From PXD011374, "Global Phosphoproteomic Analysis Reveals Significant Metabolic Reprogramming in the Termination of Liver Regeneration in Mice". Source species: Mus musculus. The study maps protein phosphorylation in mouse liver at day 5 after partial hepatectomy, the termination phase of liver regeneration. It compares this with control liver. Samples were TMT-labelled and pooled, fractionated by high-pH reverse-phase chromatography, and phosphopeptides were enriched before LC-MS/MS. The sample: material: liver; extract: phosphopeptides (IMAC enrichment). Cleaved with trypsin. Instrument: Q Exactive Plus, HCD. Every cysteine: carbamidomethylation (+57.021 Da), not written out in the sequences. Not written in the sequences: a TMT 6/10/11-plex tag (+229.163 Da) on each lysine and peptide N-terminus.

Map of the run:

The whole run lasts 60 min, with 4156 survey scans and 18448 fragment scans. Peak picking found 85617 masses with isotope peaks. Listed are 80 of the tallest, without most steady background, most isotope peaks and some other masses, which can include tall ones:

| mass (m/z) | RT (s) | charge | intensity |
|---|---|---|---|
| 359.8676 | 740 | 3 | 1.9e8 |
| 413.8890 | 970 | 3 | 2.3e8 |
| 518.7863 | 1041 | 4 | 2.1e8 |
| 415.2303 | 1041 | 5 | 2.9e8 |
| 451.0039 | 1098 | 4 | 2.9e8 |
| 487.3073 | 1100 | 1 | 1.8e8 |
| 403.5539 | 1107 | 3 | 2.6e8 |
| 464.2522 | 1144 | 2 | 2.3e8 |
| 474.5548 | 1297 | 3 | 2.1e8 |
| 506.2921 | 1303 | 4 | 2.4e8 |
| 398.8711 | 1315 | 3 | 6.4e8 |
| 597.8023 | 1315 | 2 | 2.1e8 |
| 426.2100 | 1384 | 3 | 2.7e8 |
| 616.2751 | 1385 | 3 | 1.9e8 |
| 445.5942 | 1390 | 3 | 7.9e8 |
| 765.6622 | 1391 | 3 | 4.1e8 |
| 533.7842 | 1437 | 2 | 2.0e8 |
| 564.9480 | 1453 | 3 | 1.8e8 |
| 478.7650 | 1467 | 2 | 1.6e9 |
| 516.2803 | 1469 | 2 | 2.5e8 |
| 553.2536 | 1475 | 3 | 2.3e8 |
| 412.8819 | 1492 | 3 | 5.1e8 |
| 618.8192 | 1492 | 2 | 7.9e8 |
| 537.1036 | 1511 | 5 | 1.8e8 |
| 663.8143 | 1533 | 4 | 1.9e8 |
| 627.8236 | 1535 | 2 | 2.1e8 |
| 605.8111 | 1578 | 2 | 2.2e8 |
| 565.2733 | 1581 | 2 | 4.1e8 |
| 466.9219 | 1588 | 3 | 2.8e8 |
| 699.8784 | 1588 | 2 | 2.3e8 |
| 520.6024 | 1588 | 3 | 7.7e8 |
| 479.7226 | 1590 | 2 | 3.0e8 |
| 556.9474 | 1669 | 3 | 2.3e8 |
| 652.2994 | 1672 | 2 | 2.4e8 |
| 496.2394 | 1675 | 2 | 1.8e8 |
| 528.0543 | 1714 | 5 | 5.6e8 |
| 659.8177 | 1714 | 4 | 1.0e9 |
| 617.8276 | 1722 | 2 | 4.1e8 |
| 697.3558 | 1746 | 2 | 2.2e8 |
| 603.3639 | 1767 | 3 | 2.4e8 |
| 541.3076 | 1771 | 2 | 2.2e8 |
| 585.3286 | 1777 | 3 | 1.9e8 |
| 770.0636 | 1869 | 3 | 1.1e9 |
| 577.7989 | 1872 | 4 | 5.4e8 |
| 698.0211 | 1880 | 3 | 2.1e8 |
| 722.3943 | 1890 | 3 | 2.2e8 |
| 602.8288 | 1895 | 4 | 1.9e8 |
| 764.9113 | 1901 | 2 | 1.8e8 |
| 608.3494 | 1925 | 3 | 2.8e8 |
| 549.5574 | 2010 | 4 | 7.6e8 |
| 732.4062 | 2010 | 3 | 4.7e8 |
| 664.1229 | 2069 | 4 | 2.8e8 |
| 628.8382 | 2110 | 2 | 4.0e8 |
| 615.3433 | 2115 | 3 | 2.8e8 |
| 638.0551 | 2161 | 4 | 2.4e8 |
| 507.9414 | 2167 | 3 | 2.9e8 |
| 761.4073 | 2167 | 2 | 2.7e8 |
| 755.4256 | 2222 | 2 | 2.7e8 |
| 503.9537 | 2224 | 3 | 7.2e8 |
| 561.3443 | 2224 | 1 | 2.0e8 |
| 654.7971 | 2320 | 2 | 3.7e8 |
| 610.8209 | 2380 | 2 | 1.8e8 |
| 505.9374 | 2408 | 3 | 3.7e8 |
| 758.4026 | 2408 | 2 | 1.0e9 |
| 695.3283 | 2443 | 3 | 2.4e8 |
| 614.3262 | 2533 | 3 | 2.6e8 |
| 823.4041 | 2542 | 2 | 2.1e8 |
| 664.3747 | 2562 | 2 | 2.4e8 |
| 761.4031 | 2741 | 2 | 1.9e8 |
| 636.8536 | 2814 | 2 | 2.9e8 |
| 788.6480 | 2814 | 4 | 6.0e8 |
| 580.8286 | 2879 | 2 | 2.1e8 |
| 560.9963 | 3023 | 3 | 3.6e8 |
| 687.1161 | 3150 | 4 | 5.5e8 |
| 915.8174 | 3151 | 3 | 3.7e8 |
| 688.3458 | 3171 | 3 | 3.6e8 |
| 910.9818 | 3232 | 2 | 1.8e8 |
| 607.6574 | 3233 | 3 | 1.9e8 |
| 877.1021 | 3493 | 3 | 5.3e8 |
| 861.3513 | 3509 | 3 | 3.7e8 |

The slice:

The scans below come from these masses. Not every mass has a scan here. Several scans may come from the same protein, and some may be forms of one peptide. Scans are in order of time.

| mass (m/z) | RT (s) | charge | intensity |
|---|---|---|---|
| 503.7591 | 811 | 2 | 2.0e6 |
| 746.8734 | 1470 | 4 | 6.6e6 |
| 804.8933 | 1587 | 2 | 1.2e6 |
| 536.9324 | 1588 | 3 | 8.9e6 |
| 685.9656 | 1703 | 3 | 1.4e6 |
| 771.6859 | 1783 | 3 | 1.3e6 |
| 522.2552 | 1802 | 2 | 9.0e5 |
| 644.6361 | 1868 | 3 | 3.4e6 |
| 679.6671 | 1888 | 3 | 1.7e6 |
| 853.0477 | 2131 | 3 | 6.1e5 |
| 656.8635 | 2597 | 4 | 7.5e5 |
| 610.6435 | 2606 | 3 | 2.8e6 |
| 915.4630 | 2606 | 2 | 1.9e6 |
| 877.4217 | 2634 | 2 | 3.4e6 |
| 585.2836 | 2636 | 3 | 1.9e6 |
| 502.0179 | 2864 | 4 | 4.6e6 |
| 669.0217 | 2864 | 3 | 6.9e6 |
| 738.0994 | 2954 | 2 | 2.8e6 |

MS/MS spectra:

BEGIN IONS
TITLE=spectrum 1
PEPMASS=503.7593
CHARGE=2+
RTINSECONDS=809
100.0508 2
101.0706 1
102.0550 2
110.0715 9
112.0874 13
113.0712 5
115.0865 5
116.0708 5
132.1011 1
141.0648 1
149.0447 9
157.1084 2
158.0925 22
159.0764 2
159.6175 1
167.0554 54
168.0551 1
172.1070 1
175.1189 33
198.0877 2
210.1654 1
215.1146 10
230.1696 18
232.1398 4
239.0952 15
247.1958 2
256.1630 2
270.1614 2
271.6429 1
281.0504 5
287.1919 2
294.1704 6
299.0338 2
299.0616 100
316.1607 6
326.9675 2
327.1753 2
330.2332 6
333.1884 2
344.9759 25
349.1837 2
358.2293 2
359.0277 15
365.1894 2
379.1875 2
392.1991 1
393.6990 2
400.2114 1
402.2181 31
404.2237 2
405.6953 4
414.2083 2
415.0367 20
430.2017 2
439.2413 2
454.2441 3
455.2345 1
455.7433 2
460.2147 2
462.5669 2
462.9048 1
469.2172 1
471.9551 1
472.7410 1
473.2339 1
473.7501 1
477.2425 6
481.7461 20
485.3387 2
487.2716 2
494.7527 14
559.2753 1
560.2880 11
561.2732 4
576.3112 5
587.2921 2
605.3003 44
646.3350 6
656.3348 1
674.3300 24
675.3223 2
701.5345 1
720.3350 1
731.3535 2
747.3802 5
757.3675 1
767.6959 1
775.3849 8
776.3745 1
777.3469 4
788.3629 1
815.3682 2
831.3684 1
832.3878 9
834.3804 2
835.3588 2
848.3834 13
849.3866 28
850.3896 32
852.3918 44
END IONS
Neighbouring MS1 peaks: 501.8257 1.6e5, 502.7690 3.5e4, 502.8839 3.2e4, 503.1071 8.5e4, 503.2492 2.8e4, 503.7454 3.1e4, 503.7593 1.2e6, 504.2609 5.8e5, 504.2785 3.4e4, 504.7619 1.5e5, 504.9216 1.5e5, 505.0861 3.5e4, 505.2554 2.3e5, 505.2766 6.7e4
Ions assigned: y1+ +R at 175.1189; y2+ +G at 232.1398; y3+ +T at 333.1884; y6+ +TGN at 605.3003; b1+ +G at 287.1919; b2+ +D at 402.2181; b4+ +TG at 560.2880; b5+ +N at 674.3300; b6+ +T at 775.3849; y1-H2O+ at 157.1084; y1-NH3+ at 158.0925; y2-NH3+ at 215.1146; y3-NH3+ at 316.1607; y4-NH3+ at 430.2017; y6-H2O+ at 587.2921; b6-H2O+ at 757.3675; b7-NH3+ at 815.3682; a5+ at 646.3350; a6+ at 747.3802; precursor-H2O++ at 494.7527; imm R-NH3 at 112.0874; intact tag at 230.1696
Best hit: GDTGNTGR (very high)

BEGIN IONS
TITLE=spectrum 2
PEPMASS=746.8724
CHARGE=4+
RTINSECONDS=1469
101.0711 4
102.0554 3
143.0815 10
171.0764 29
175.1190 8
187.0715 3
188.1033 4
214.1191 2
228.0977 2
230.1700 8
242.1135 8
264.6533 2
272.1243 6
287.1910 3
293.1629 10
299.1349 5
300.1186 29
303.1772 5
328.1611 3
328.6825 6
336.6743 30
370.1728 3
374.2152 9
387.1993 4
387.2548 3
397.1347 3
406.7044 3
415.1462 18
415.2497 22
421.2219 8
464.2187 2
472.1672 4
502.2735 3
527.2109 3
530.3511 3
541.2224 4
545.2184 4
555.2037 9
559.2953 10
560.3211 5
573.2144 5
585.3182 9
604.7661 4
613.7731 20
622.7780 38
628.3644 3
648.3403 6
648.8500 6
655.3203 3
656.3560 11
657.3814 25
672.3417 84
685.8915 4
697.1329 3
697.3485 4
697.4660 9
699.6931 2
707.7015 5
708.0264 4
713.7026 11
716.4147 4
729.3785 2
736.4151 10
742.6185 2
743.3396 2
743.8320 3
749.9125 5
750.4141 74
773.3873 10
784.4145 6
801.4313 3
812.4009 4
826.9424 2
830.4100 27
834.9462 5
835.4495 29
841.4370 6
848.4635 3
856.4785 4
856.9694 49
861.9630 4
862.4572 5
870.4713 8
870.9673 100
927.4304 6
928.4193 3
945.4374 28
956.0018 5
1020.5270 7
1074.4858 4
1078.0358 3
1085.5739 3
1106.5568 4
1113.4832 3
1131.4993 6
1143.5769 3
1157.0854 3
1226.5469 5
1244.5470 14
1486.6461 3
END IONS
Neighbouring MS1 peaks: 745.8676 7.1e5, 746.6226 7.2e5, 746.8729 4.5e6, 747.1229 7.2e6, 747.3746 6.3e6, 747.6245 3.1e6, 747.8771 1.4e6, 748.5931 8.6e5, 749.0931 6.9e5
Ions assigned: y1+ +R at 175.1190; y3+ +GA at 303.1772; y4+ +A at 374.2152; y5+ +Q at 502.2735; y6+ +G at 559.2953; b1+ +G at 287.1910; b2+ +Q at 415.2497; b6-H2O+ at 750.4141; a2+ at 387.2548; imm Q at 101.0711; imm E at 102.0554; intact tag at 230.1700
Best hit: GQPGAQGVKGEPGAPGENGT[Phospho]PGQAGAR via the M+1 peak (low); or GQPGAQGVKGEPGAPGEN[Deamidated]GT[Phospho]PGQAGAR (very low)

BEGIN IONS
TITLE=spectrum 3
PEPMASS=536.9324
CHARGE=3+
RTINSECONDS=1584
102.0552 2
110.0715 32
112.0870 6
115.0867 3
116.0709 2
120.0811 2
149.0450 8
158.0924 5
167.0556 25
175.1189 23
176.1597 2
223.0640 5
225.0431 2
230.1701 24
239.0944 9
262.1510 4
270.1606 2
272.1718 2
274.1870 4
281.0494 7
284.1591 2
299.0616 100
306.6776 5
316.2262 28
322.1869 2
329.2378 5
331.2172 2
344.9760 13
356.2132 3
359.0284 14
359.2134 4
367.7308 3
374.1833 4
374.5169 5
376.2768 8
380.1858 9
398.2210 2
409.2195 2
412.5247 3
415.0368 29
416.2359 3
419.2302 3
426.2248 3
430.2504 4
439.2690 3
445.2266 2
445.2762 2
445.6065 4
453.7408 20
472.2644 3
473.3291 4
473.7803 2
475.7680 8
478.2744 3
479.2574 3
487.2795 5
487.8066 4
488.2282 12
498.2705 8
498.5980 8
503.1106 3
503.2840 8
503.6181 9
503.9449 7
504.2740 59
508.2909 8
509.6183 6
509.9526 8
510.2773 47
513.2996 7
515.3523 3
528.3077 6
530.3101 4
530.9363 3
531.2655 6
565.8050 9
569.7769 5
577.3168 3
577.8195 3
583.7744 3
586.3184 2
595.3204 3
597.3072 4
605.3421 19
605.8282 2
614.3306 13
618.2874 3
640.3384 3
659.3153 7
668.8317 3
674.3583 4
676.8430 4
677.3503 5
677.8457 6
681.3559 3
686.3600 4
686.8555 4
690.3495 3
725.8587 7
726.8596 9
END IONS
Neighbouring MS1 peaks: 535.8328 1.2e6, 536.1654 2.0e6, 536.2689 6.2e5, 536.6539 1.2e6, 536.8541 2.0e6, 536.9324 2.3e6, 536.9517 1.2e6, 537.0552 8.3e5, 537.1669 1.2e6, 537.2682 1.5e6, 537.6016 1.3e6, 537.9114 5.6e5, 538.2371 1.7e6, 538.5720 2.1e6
Ions assigned: y1+ +R at 175.1189; y2+ +F at 322.1869; y3+ +S at 409.2195; y4+ +V at 508.2909; y5+ +P at 605.3421; b1+ +E at 359.2134; b2+ +A at 430.2504; b3++ +H at 284.1591; b4+ +N at 681.3559; b5++ +R at 419.2302; y1-NH3+ at 158.0924; y6-H3PO4+ at 674.3583; b6-H3PO4++ at 453.7408; b9-H3PO4++ at 595.3204; a1+ at 331.2172; precursor-H3PO4+++ at 504.2740; precursor-H2O+++ at 530.9363; imm E at 102.0552; imm H at 110.0715; imm R-NH3 at 112.0870; imm F at 120.0811; intact tag at 230.1701
Best hit: EAHNRS[Phospho]PVSFR (very high)

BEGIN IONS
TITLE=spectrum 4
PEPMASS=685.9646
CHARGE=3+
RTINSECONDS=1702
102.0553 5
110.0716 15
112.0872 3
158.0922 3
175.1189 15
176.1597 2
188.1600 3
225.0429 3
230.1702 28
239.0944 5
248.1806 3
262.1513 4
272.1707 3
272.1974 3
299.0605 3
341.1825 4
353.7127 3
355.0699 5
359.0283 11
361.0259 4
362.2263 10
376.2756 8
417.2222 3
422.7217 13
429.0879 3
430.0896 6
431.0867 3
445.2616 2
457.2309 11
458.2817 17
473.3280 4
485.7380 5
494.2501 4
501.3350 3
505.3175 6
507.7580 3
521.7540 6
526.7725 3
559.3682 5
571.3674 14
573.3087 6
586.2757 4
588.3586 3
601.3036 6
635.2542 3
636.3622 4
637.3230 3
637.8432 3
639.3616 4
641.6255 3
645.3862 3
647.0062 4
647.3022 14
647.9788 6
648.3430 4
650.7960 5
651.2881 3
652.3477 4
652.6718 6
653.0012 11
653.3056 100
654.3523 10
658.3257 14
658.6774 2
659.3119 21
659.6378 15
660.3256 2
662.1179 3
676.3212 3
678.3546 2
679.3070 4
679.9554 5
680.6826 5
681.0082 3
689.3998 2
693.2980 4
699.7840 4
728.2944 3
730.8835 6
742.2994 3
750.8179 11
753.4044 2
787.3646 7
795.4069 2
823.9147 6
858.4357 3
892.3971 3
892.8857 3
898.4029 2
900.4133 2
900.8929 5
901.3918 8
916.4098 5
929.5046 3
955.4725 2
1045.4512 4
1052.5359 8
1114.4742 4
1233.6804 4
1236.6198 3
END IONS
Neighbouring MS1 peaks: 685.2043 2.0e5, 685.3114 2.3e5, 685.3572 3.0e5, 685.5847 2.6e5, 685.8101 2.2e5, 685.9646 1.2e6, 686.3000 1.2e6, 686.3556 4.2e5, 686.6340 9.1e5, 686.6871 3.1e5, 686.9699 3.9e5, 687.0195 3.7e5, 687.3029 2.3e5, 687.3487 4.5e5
Ions assigned: y1+ +R at 175.1189; y3+ +NQ at 417.2222; y5+ +PS at 601.3036; y6+ +G at 658.3257; y7+ +E at 787.3646; y8+ +E at 916.4098; y9+ +E at 1045.4512; y12++ +RDS[Phospho] at 742.2994; b2+ +ID at 458.2817; b3+ +D at 573.3087; b5++ +RD at 422.7217; b9++ at 699.7840; b10++ +G at 728.2944; y1-NH3+ at 158.0922; y8-H2O+ at 898.4029; y10-H3PO4+ at 1114.4742; y12-H3PO4++ at 693.2980; y13-H3PO4++ at 750.8179; b6-H3PO4++ at 457.2309; b7-H3PO4++ at 521.7540; b8-H3PO4++ at 586.2757; b9-H3PO4++ at 650.7960; b10-H3PO4++ at 679.3070; b14-H3PO4++ at 892.3971; precursor-H3PO4+++ at 653.3056; precursor-H2O+++ at 679.9554; imm E at 102.0553; imm R-NH3 at 112.0872; intact tag at 230.1702
Best hit: IDDRDS[Phospho]EEEGPSNQR (very high)

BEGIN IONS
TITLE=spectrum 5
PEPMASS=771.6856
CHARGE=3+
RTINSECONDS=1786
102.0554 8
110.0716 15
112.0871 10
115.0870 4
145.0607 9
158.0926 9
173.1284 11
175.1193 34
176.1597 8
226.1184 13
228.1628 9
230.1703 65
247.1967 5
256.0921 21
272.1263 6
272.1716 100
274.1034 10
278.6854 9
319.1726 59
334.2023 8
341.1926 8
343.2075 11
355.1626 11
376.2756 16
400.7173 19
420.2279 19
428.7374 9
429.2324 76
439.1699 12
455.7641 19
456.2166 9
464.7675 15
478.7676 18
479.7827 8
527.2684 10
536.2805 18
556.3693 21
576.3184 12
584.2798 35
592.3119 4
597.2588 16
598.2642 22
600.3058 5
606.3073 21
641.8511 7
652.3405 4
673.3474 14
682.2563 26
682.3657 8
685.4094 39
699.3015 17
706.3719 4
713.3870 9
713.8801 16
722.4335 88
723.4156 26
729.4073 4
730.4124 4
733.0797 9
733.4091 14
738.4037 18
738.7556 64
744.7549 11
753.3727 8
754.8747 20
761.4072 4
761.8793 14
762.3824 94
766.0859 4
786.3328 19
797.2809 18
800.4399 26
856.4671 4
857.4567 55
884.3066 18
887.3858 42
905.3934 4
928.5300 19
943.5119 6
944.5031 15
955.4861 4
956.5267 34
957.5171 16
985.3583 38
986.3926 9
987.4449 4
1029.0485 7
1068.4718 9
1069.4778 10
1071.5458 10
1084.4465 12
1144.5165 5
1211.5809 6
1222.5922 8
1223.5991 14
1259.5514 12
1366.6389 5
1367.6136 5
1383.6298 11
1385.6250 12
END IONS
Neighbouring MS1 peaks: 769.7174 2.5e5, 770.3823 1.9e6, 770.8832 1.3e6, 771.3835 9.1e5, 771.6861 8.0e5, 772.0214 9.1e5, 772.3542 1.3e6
Ions assigned: no ion series assigned
Best hit: no reliable match

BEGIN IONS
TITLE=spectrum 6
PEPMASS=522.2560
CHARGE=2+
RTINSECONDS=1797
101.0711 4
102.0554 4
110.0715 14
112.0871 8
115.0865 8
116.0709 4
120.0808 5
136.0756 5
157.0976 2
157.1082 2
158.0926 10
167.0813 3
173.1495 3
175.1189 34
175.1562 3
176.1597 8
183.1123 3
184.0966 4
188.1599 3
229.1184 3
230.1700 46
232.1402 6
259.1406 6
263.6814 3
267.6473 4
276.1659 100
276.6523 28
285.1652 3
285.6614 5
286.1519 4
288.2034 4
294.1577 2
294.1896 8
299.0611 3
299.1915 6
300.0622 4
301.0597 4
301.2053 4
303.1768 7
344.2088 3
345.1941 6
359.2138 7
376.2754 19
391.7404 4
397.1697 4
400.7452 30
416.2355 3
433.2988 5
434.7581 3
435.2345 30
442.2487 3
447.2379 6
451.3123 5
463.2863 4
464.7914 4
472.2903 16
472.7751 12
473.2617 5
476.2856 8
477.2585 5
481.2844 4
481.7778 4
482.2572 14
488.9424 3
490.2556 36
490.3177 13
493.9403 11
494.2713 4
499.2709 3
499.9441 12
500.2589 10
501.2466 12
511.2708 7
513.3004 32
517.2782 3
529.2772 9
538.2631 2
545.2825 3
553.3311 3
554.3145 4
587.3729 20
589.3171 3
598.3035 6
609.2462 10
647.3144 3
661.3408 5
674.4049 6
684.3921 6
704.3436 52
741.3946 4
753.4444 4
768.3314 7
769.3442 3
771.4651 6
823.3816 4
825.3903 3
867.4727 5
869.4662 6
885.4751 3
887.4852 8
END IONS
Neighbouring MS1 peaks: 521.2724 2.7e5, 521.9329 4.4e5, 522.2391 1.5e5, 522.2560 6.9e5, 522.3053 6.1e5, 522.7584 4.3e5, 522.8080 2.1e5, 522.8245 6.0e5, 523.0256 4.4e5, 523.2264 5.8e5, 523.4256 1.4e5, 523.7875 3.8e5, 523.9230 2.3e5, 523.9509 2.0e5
Ions assigned: no ion series assigned
Best hit: no confident match

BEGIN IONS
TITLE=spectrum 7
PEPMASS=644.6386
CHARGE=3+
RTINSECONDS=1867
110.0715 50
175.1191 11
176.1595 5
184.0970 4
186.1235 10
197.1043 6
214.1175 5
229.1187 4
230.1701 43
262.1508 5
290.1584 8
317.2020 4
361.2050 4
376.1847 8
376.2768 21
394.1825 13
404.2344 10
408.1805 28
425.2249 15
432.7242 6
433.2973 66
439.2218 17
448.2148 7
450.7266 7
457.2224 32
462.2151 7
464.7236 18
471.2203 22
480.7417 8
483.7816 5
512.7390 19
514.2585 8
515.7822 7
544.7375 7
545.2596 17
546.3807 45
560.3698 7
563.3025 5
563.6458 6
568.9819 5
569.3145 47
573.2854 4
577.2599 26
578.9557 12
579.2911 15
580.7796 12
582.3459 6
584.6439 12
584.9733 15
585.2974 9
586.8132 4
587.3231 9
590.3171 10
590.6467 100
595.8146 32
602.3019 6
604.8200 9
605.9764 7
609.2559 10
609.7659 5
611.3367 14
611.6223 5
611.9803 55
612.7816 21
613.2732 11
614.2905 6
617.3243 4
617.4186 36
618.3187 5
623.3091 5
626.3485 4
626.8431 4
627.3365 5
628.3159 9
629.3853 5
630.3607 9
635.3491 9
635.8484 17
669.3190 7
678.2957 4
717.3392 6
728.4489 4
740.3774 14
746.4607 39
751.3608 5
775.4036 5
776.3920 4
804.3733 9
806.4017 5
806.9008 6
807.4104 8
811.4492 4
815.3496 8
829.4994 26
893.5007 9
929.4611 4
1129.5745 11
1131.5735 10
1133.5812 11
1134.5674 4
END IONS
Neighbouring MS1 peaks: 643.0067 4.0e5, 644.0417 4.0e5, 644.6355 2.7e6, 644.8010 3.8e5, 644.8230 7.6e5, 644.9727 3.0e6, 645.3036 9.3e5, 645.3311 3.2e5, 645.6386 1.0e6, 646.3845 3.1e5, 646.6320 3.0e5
Ions assigned: y1+ +K at 376.2768; y2+ +G at 433.2973; y3+ +L at 546.3807; y4+ +A at 617.4186; y5+ +E at 746.4607; y6+ +M[Oxidation] at 893.5007; y7++ +H at 515.7822; b1+ +S at 317.2020; b2+ +S at 404.2344; y5-H2O+ at 728.4489; y6-CH4SO+ at 829.4994; y7-CH4SO++ at 483.7816; b5-H3PO4+ at 717.3392; b6-H3PO4+ at 804.3733; b7-H3PO4++ at 471.2203; b8-H3PO4++ at 544.7375; b9-H3PO4++ at 609.2559; precursor-H3PO4+++ at 611.9803; precursor-CH4SO+++ at 623.3091; imm H at 110.0715; intact tag at 230.1701
Best hit: SSPS[Phospho]M[Oxidation]SHM[Oxidation]EALGK (low); or SSPSM[Oxidation]S[Phospho]HM[Oxidation]EALGK (very low); or SS[Phospho]PSM[Oxidation]SHM[Oxidation]EALGK (very low)

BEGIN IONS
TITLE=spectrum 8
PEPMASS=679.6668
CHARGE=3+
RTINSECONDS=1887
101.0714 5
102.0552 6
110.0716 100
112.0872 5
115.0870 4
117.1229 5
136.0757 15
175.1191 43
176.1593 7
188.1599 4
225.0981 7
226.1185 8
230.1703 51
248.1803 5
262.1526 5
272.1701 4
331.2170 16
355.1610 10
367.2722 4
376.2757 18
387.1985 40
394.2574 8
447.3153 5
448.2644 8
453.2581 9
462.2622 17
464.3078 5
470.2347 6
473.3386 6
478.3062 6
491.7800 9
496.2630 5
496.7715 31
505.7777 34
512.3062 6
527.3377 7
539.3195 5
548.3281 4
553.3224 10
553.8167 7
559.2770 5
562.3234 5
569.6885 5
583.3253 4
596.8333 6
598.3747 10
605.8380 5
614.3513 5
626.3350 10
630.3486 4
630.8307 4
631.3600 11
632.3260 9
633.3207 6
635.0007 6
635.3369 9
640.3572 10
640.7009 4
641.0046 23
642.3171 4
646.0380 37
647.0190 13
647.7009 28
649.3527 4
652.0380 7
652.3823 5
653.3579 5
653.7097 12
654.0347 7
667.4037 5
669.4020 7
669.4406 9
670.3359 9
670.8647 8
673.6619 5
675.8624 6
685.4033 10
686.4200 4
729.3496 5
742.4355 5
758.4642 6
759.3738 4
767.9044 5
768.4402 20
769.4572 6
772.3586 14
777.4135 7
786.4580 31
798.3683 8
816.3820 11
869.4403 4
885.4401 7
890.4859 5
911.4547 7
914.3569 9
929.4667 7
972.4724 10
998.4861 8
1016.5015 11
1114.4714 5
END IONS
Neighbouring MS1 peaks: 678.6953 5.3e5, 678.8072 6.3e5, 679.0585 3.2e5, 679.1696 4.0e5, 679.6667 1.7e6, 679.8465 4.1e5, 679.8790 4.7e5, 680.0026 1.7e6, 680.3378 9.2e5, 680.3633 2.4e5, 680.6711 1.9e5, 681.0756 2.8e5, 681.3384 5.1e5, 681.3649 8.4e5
Ions assigned: y1+ +R at 175.1191; y3+ +PD at 387.1985; y8+ at 914.3569; y10+ +SI at 1114.4714; b1+ +T at 331.2170; b3+ +PV at 527.3377; b4+ +A at 598.3747; b5+ +S at 685.4033; b6+ +T at 786.4580; b7++ +H at 462.2622; b8++ +S at 505.7777; b9++ +I at 562.3234; b10++ +S at 605.8380; b11++ +S at 649.3527; y4-H3PO4+ at 470.2347; y6-H3PO4+ at 642.3171; y7-H3PO4+ at 729.3496; y8-H3PO4+ at 816.3820; y9-H3PO4+ at 929.4667; y10-H3PO4+ at 1016.5015; b5-H2O+ at 667.4037; b6-H2O+ at 768.4402; b7-H2O++ at 453.2581; b8-H2O++ at 496.7715; b9-H2O++ at 553.3224; b10-H2O++ at 596.8333; b11-H2O++ at 640.3572; b12-H2O++ at 675.8624; a6+ at 758.4642; precursor-H3PO4+++ at 647.0190; precursor-H2O+++ at 673.6619; internal HS at 225.0981; imm H at 110.0716; imm R-NH3 at 112.0872; intact tag at 230.1703
Best hit: TPVASTHSISSATT[Phospho]PDR (high)

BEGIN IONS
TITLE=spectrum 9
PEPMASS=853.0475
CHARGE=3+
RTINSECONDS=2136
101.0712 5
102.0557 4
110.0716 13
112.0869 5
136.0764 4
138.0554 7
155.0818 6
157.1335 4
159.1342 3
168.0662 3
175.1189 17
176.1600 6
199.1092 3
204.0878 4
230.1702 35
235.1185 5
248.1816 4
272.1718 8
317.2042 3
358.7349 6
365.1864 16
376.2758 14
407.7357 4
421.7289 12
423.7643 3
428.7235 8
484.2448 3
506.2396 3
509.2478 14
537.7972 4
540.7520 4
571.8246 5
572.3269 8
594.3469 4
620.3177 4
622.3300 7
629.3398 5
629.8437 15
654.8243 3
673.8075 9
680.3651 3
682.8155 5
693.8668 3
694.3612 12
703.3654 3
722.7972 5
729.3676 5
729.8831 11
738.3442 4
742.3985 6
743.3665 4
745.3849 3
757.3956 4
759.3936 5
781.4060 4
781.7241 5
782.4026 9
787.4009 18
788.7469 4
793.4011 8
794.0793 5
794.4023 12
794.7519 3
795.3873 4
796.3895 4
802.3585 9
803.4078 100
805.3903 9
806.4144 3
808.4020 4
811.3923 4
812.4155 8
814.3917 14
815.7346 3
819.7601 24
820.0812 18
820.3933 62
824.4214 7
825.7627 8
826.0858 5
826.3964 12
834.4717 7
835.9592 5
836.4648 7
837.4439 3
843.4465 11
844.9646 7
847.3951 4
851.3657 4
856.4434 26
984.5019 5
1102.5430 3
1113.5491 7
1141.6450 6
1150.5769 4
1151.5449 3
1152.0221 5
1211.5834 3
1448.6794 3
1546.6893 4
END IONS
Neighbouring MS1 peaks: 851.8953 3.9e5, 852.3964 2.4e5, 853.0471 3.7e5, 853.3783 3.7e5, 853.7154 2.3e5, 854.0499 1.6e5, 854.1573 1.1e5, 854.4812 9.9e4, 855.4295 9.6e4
Ions assigned: y1+ +R at 175.1189; y4+ +GNY at 509.2478; y5+ +I at 622.3300; y6+ +H at 759.3936; y7+ +P at 856.4434; y7++ at 428.7235; y8+ +Q at 984.5019; y9+ +E at 1113.5491; y13+ at 1546.6893; b6++ at 506.2396; b10++ at 722.7972; b12++ +EQ at 851.3657; y8-NH3++ at 484.2448; b4-H3PO4+ at 729.3676; b4-H3PO4++ at 365.1864; b5-H3PO4++ at 421.7289; b7-H2O++ at 540.7520; b10-H3PO4++ at 673.8075; b11-H3PO4++ at 738.3442; b12-H3PO4++ at 802.3585; precursor-H3PO4+++ at 820.3933; imm Q at 101.0712; imm E at 102.0557; imm H at 110.0716; imm R-NH3 at 112.0869; imm Y at 136.0764; intact tag at 230.1702
Best hit: CRNS[Phospho]IASCADEQPHIGNYR (very high)

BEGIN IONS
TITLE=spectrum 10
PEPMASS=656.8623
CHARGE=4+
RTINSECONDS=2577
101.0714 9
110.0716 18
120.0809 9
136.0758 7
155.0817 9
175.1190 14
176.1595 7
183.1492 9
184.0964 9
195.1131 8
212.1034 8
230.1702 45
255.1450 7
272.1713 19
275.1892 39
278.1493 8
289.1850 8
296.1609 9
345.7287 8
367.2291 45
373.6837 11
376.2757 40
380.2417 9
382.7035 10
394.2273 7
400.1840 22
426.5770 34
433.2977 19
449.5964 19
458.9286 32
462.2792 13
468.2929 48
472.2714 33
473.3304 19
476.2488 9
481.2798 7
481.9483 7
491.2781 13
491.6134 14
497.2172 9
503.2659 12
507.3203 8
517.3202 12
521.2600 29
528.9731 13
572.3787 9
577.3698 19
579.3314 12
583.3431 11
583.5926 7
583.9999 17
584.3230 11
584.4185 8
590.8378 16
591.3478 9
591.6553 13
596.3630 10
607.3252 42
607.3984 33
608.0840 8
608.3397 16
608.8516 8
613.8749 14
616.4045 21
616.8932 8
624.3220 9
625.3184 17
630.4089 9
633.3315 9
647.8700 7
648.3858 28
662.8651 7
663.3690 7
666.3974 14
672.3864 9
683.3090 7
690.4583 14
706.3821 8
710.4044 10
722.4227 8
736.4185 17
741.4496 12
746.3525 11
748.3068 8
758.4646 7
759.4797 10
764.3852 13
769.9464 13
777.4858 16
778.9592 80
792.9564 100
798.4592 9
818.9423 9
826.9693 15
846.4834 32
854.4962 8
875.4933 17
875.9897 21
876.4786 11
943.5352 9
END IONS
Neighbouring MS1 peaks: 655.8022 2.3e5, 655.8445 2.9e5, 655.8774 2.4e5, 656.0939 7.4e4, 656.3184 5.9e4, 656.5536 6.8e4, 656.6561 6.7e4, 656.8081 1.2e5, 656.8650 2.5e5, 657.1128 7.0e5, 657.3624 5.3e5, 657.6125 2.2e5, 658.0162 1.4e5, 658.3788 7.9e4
Ions assigned: y1+ +K at 376.2757; y10++ at 662.8651; y11++ +S at 706.3821; y13++ +PQ at 818.9423; b1+ +H at 367.2291; b3+ +PL at 577.3698; b3++ at 289.1850; b4+ +L at 690.4583; b4++ at 345.7287; b5+ +S at 777.4858; y10-H3PO4++ at 613.8749; y13-H3PO4++ at 769.9464; y14-H3PO4++ at 798.4592; y15-H3PO4++ at 826.9693; y16-H3PO4++ at 875.4933; b5-H2O+ at 759.4797; b5-H2O++ at 380.2417; imm Q at 101.0714; imm H at 110.0716; intact tag at 230.1702; y10++ isotope at 663.3690; y16-H3PO4++ isotope at 875.9897
Best hit: HPLLSPGGPQSPLRGS[Phospho]TGSLK (low); or HPLLSPGGPQSPLRGST[Phospho]GSLK (very low); or HPLLSPGGPQSPLRGSTGS[Phospho]LK (very low); or HPLLSPGGPQS[Phospho]PLRGSTGSLK (very low)

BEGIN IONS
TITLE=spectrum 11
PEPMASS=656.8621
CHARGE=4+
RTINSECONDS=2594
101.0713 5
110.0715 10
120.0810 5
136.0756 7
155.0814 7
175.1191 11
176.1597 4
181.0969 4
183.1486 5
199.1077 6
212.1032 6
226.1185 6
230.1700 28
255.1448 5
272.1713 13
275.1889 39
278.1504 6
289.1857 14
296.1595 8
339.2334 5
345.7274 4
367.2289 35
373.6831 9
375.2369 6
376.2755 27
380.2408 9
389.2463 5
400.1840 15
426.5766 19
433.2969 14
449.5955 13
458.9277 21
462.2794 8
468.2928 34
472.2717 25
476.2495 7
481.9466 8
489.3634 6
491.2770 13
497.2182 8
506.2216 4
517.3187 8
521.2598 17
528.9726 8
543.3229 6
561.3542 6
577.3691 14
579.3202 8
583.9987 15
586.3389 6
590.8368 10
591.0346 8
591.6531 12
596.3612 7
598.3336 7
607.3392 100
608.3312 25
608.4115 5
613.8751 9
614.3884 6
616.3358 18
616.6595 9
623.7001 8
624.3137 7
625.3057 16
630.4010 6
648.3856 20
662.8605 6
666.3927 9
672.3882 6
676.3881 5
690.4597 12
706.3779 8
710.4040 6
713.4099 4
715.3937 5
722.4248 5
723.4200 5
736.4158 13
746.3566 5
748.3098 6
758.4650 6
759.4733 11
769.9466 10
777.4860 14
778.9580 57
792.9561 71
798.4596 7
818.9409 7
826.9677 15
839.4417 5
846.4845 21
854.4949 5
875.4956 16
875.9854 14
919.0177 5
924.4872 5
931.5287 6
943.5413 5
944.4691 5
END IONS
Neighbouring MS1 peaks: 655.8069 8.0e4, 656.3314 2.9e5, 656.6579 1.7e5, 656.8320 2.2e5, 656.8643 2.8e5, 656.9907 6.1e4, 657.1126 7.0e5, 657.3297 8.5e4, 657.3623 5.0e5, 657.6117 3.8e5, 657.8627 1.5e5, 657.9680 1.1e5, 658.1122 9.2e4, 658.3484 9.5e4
Ions assigned: y1+ +K at 376.2755; y2+ +L at 489.3634; y10++ at 662.8605; y11++ +S at 706.3779; y13++ +PQ at 818.9409; y16++ +PGG at 924.4872; y16+++ at 616.6595; b1+ +H at 367.2289; b3+ +PL at 577.3691; b3++ at 289.1857; b4+ +L at 690.4597; b4++ at 345.7274; b5+ +S at 777.4860; b5++ at 389.2463; b9++ at 543.3229; b10++ +Q at 607.3392; y10-H3PO4++ at 613.8751; y13-H3PO4++ at 769.9466; y14-H3PO4++ at 798.4596; y15-H3PO4++ at 826.9677; y16-H3PO4++ at 875.4956; y17-H3PO4++ at 919.0177; b5-H2O+ at 759.4733; b5-H2O++ at 380.2408; b10-H2O++ at 598.3336; a1+ at 339.2334; internal PGG at 212.1032; imm Q at 101.0713; imm H at 110.0715; intact tag at 230.1700
Best hit: HPLLSPGGPQSPLRGS[Phospho]TGSLK (very low); or HPLLSPGGPQSPLRGSTGS[Phospho]LK (very low); or HPLLSPGGPQSPLRGST[Phospho]GSLK (very low); or HPLLSPGGPQS[Phospho]PLRGSTGSLK (very low)

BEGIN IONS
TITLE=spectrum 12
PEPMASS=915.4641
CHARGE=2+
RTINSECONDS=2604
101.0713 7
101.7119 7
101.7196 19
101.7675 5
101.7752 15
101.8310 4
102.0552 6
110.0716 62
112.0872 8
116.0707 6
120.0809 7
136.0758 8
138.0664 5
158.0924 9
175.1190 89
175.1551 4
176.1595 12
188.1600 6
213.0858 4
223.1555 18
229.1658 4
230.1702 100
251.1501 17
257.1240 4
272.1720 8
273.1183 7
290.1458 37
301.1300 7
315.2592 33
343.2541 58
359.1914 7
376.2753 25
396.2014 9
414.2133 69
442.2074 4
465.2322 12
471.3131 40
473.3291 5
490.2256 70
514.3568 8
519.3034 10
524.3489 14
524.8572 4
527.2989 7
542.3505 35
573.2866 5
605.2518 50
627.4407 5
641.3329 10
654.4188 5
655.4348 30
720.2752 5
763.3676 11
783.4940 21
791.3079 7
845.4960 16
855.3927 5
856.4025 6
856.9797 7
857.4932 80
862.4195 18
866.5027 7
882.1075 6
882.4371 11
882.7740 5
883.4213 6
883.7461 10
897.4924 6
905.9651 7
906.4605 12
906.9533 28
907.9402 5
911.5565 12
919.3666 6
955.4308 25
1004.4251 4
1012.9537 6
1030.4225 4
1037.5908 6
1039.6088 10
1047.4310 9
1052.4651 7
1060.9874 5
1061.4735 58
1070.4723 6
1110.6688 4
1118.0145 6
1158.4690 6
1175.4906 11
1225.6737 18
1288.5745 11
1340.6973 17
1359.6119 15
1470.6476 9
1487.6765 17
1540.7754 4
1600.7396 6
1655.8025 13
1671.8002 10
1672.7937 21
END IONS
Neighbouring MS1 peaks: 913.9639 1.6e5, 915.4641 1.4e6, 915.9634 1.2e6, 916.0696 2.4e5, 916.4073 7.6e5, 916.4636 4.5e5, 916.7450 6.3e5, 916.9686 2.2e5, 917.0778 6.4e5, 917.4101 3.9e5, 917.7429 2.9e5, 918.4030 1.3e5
Ions assigned: y1+ +R at 175.1190; y2+ +D at 290.1458; y4+ +AE at 490.2256; y5+ +D at 605.2518; y6+ +D at 720.2752; y7+ +A at 791.3079; y8+ +Q at 919.3666; y9+ +Q at 1047.4310; y10+ +Q at 1175.4906; y11+ +L at 1288.5745; y12+ +A at 1359.6119; y13+ +Q at 1487.6765; b1+ +I at 343.2541; b2+ +Q at 471.3131; b3+ +A at 542.3505; b4+ +L at 655.4348; b5+ +Q at 783.4940; b6+ +Q at 911.5565; b7+ +Q at 1039.6088; b9+ +AD at 1225.6737; b10+ +D at 1340.6973; b12+ +AE at 1540.7754; b13+ +D at 1655.8025; y1-NH3+ at 158.0924; y2-NH3+ at 273.1183; y10-NH3+ at 1158.4690; y13-NH3+ at 1470.6476; a1+ at 315.2592; a3+ at 514.3568; a4+ at 627.4407; precursor-H2O++ at 906.4605; precursor-NH3++ at 906.9533; internal QQ at 257.1240; imm Q at 101.0713; imm E at 102.0552; imm R-NH3 at 112.0872; intact tag at 230.1702
Best hit: IQALQQQADDAEDR (very high)

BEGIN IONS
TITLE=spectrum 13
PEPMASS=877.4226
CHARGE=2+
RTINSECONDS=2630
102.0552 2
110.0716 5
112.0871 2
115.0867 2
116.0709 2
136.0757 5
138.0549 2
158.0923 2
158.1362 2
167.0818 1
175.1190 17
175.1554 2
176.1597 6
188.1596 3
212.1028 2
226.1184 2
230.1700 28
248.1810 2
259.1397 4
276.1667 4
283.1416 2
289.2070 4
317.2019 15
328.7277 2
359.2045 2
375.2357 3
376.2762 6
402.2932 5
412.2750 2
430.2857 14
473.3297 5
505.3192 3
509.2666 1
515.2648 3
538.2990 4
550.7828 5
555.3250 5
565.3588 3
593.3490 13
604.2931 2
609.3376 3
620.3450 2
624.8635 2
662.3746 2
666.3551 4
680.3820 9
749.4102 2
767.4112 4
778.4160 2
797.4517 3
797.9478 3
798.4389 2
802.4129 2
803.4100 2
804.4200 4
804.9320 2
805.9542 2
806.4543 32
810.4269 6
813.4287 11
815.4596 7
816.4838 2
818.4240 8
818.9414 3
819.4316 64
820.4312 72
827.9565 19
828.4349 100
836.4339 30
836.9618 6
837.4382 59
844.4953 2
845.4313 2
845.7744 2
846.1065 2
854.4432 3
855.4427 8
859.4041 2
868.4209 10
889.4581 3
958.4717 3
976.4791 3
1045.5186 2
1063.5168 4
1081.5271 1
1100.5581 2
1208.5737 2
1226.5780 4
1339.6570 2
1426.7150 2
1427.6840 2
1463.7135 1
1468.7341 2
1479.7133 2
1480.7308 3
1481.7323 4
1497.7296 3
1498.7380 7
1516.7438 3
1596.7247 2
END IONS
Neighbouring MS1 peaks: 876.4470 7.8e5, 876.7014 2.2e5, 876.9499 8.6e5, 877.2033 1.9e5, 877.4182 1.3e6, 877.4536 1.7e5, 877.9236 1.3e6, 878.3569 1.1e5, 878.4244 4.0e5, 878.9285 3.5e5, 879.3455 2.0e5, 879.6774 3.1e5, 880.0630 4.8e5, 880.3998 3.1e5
Ions assigned: y1+ +R at 175.1190; y2+ +T at 276.1667; y3+ +V at 375.2357; y4+ +Y at 538.2990; y5+ +A at 609.3376; y6+ +G at 666.3551; y8+ +PG at 820.4312; b1+ +S at 317.2019; b2+ +L at 430.2857; b3+ +Y at 593.3490; b4+ +S at 680.3820; b5+ +S at 767.4112; y1-NH3+ at 158.0923; y2-NH3+ at 259.1397; y8-H2O+ at 802.4129; y8-NH3+ at 803.4100; y9-H3PO4+ at 889.4581; y10-H3PO4+ at 976.4791; y11-H3PO4+ at 1063.5168; y12-H3PO4+ at 1226.5780; y13-H3PO4+ at 1339.6570; b2-H2O+ at 412.2750; b4-H2O+ at 662.3746; b5-H2O+ at 749.4102; b6-H3PO4+ at 836.4339; a1+ at 289.2070; a2+ at 402.2932; a3+ at 565.3588; precursor-H3PO4++ at 828.4349; precursor-H2O++ at 868.4209; internal PGG at 212.1028; internal PGGA at 283.1416; imm R-NH3 at 112.0871; imm Y at 136.0757; intact tag at 230.1700
Best hit: SLYSSS[Phospho]PGGAYVTR (very high)

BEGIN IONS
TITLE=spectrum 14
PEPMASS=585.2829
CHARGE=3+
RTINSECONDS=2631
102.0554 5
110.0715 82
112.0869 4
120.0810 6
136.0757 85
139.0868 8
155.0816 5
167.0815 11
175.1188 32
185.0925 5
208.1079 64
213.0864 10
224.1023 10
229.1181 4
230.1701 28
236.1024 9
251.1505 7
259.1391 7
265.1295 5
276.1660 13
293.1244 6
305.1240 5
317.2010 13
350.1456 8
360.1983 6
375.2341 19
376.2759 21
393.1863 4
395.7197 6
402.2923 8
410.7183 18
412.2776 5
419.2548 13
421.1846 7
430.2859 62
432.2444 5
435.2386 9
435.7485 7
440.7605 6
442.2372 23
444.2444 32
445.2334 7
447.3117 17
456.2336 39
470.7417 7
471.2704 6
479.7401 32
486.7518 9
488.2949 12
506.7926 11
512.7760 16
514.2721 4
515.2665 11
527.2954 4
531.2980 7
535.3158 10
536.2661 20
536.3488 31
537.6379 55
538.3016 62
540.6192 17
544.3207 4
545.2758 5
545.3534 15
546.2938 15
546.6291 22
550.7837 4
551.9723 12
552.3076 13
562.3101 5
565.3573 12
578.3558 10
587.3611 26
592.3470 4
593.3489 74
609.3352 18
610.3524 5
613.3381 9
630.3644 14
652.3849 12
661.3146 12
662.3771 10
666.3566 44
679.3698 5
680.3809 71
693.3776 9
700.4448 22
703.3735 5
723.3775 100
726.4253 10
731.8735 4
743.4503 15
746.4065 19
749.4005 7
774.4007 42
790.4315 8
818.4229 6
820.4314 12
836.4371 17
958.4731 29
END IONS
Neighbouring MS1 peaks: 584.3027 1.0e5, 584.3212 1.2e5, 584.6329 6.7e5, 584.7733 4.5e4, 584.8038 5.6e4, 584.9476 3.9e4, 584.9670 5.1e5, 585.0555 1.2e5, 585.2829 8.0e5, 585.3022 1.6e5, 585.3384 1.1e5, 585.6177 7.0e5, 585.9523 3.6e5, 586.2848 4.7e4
Same neutral mass as scan 13, in a different charge state and at about the same time. Shared peaks include that scan's b4+, y1+, y2+, y3+, y4+, y5+, y6+ and y8+.
Ions assigned: y1+ +R at 175.1188; y2+ +T at 276.1660; y3+ +V at 375.2341; y4+ +Y at 538.3016; y5+ +A at 609.3352; y6+ +G at 666.3566; y7+ +G at 723.3775; y8+ +P at 820.4314; y8++ at 410.7183; b1+ +S at 317.2010; b2+ +L at 430.2859; b3+ +Y at 593.3489; b4+ +S at 680.3809; y2-NH3+ at 259.1391; y9-H3PO4++ at 445.2334; b2-H2O+ at 412.2776; b4-H2O+ at 662.3771; b5-H2O+ at 749.4005; b6-H3PO4+ at 836.4371; a2+ at 402.2923; a3+ at 565.3573; a4+ at 652.3849; imm R-NH3 at 112.0869; imm Y at 136.0757; intact tag at 230.1701
Best hit: SLYSSS[Phospho]PGGAYVTR (high); or SLYSS[Phospho]SPGGAYVTR (very low)

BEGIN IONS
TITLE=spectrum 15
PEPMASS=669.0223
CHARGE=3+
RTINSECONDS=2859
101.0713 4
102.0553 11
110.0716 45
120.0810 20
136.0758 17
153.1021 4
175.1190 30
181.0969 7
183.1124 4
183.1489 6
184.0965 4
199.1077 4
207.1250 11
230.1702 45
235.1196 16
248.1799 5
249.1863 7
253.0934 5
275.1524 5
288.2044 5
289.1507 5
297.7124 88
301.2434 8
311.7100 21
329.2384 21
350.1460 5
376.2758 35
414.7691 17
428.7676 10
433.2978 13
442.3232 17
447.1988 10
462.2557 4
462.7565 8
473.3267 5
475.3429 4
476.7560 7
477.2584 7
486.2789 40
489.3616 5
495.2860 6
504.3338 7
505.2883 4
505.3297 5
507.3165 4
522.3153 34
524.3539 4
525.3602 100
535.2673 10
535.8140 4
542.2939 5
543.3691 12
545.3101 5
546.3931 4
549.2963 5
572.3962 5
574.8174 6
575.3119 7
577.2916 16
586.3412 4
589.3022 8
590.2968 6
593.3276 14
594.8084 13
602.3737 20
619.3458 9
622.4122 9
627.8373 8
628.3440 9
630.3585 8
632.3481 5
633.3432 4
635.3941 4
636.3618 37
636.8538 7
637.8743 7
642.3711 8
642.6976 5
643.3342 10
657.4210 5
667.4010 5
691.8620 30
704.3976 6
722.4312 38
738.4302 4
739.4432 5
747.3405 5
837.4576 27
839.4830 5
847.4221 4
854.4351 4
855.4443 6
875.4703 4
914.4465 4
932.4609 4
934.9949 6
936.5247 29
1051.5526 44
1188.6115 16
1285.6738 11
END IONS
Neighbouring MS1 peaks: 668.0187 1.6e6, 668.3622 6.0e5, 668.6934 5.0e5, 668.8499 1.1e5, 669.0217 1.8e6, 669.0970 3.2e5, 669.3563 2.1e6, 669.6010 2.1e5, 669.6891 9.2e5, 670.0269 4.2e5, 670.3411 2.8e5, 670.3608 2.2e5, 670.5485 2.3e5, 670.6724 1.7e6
Ions assigned: y1+ +R at 175.1190; y2+ +L at 288.2044; y4+ +PH at 522.3153; y5+ +L at 635.3941; y6+ +S at 722.4312; y7+ +D at 837.4576; y8+ +V at 936.5247; y9+ +D at 1051.5526; y10+ +H at 1188.6115; y10++ at 594.8084; y11+ +P at 1285.6738; y11++ at 643.3342; y12++ +P at 691.8620; b1+ +V at 329.2384; b2+ +L at 442.3232; b7++ at 535.2673; y4-NH3+ at 505.2883; b3-H3PO4+ at 525.3602; b4-H3PO4+ at 622.4122; b6-H3PO4++ at 428.7676; b7-H3PO4++ at 486.2789; b8-H3PO4++ at 535.8140; b9-H3PO4++ at 593.3276; a1+ at 301.2434; precursor-H3PO4+++ at 636.3618; internal PH-CO at 207.1250; internal PH at 235.1196; internal HD at 253.0934; internal PHD at 350.1460; internal PPHD at 447.1988; imm H at 110.0716; intact tag at 230.1702
Best hit: VLT[Phospho]PPHDVDSLPHLR (very high)

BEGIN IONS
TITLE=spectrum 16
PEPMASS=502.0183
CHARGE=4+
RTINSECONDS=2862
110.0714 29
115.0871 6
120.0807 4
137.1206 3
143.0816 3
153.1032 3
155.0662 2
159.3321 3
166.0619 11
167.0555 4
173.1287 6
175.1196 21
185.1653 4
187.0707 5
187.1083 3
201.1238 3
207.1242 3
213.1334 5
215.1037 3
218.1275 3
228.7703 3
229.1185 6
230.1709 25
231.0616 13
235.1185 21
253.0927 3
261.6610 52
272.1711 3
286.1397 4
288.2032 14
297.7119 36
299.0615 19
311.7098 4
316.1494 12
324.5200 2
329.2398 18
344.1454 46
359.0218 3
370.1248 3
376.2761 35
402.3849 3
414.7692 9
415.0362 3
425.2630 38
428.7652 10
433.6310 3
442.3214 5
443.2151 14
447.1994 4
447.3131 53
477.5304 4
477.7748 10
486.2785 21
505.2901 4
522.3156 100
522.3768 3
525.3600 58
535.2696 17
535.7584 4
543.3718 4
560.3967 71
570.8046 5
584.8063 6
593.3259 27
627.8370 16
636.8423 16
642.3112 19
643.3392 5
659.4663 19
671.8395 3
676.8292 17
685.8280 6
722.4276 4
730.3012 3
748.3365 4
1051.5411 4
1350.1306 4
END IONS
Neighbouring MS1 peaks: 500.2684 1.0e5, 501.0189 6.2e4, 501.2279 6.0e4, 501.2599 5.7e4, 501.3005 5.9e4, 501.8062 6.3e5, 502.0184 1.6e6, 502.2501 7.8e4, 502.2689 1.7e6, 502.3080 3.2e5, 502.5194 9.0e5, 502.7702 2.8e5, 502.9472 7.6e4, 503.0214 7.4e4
The same neutral mass as scan 15, at another charge and at about the same time. Shared peaks include scan 15's b2+, b7++, y1+, y2+, y4+, y6+, y9+ and y11++.
Ions assigned: y1+ +R at 175.1196; y2+ +L at 288.2032; y3+ +H at 425.2630; y3++ at 213.1334; y4+ +P at 522.3156; y4++ at 261.6610; y6+ +SL at 722.4276; y9+ +DVD at 1051.5411; y11++ +PH at 643.3392; b1+ +V at 329.2398; b2+ +L at 442.3214; b7++ at 535.2696; b8++ +V at 584.8063; b9++ +D at 642.3112; b10++ +S at 685.8280; y4-NH3+ at 505.2901; b3-H3PO4+ at 525.3600; b6-H3PO4++ at 428.7652; b7-H3PO4++ at 486.2785; b9-H3PO4++ at 593.3259; b10-H3PO4++ at 636.8423; b10-H2O++ at 676.8292; precursor-H3PO4++++ at 477.5304; internal SL-CO at 173.1287; internal DV-CO at 187.1083; internal SL at 201.1238; internal PH-CO at 207.1242; internal DV at 215.1037; internal PH at 235.1185; internal HD at 253.0927; internal DSL at 316.1494; internal PPHD at 447.1994; imm H at 110.0714; intact tag at 230.1709
Best hit: VLT[Phospho]PPHDVDSLPHLR (very high)

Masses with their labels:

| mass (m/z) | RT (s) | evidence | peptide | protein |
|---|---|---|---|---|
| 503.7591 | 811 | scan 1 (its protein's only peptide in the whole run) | GDTGNTGR | Col1a2 (rests on one peptide) |
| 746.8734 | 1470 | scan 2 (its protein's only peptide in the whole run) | GQPGAQGVKGEPGAPGENGT[Phospho]PGQAGAR via the M+1 peak (only a guess) | Col1a2, if the peptide is right (rests on one peptide) |
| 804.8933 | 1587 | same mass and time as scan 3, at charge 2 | EAHNRS[Phospho]PVSFR | Sik2 |
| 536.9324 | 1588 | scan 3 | EAHNRS[Phospho]PVSFR | Sik2 |
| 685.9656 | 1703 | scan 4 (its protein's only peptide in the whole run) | IDDRDS[Phospho]EEEGPSNQR | Ddx54 (rests on one peptide) |
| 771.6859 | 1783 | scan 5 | no label | - |
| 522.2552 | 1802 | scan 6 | no label | - |
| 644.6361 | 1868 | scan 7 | SSPS[Phospho]M[Oxidation]SHM[Oxidation]EALGK (site uncertain) | Camsap3 |
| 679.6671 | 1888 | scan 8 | TPVASTHSISSATT[Phospho]PDR | Mark3 |
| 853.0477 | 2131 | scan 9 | CRNS[Phospho]IASCADEQPHIGNYR | Mark3 |
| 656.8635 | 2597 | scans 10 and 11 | HPLLSPGGPQSPLRGS[Phospho]TGSLK (site uncertain) | Camsap3 |
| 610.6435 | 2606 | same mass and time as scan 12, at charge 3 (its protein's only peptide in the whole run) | IQALQQQADDAEDR | Tpm4 (rests on one peptide) |
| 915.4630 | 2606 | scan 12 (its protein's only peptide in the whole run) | IQALQQQADDAEDR | Tpm4 (rests on one peptide) |
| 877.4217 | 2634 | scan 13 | SLYSSS[Phospho]PGGAYVTR | Vim |
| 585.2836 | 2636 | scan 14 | SLYSSS[Phospho]PGGAYVTR (site uncertain) | Vim |
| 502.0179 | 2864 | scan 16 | VLT[Phospho]PPHDVDSLPHLR | Camsap3 |
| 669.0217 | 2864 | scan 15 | VLT[Phospho]PPHDVDSLPHLR | Camsap3 |
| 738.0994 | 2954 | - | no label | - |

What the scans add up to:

- Scans 7, 10, 11, 15 and 16: 3 peptides of Calmodulin-regulated spectrin-associated protein 3 (Camsap3, Q80VC9). These scans cover residues 358-391 and 795-809 of its 1252 residues.
- Scans 8 and 9: 2 peptides of MAP/microtubule affinity-regulating kinase 3 (Mark3, Q03141). These scans cover residues 39-57 and 536-552 of its 753 residues.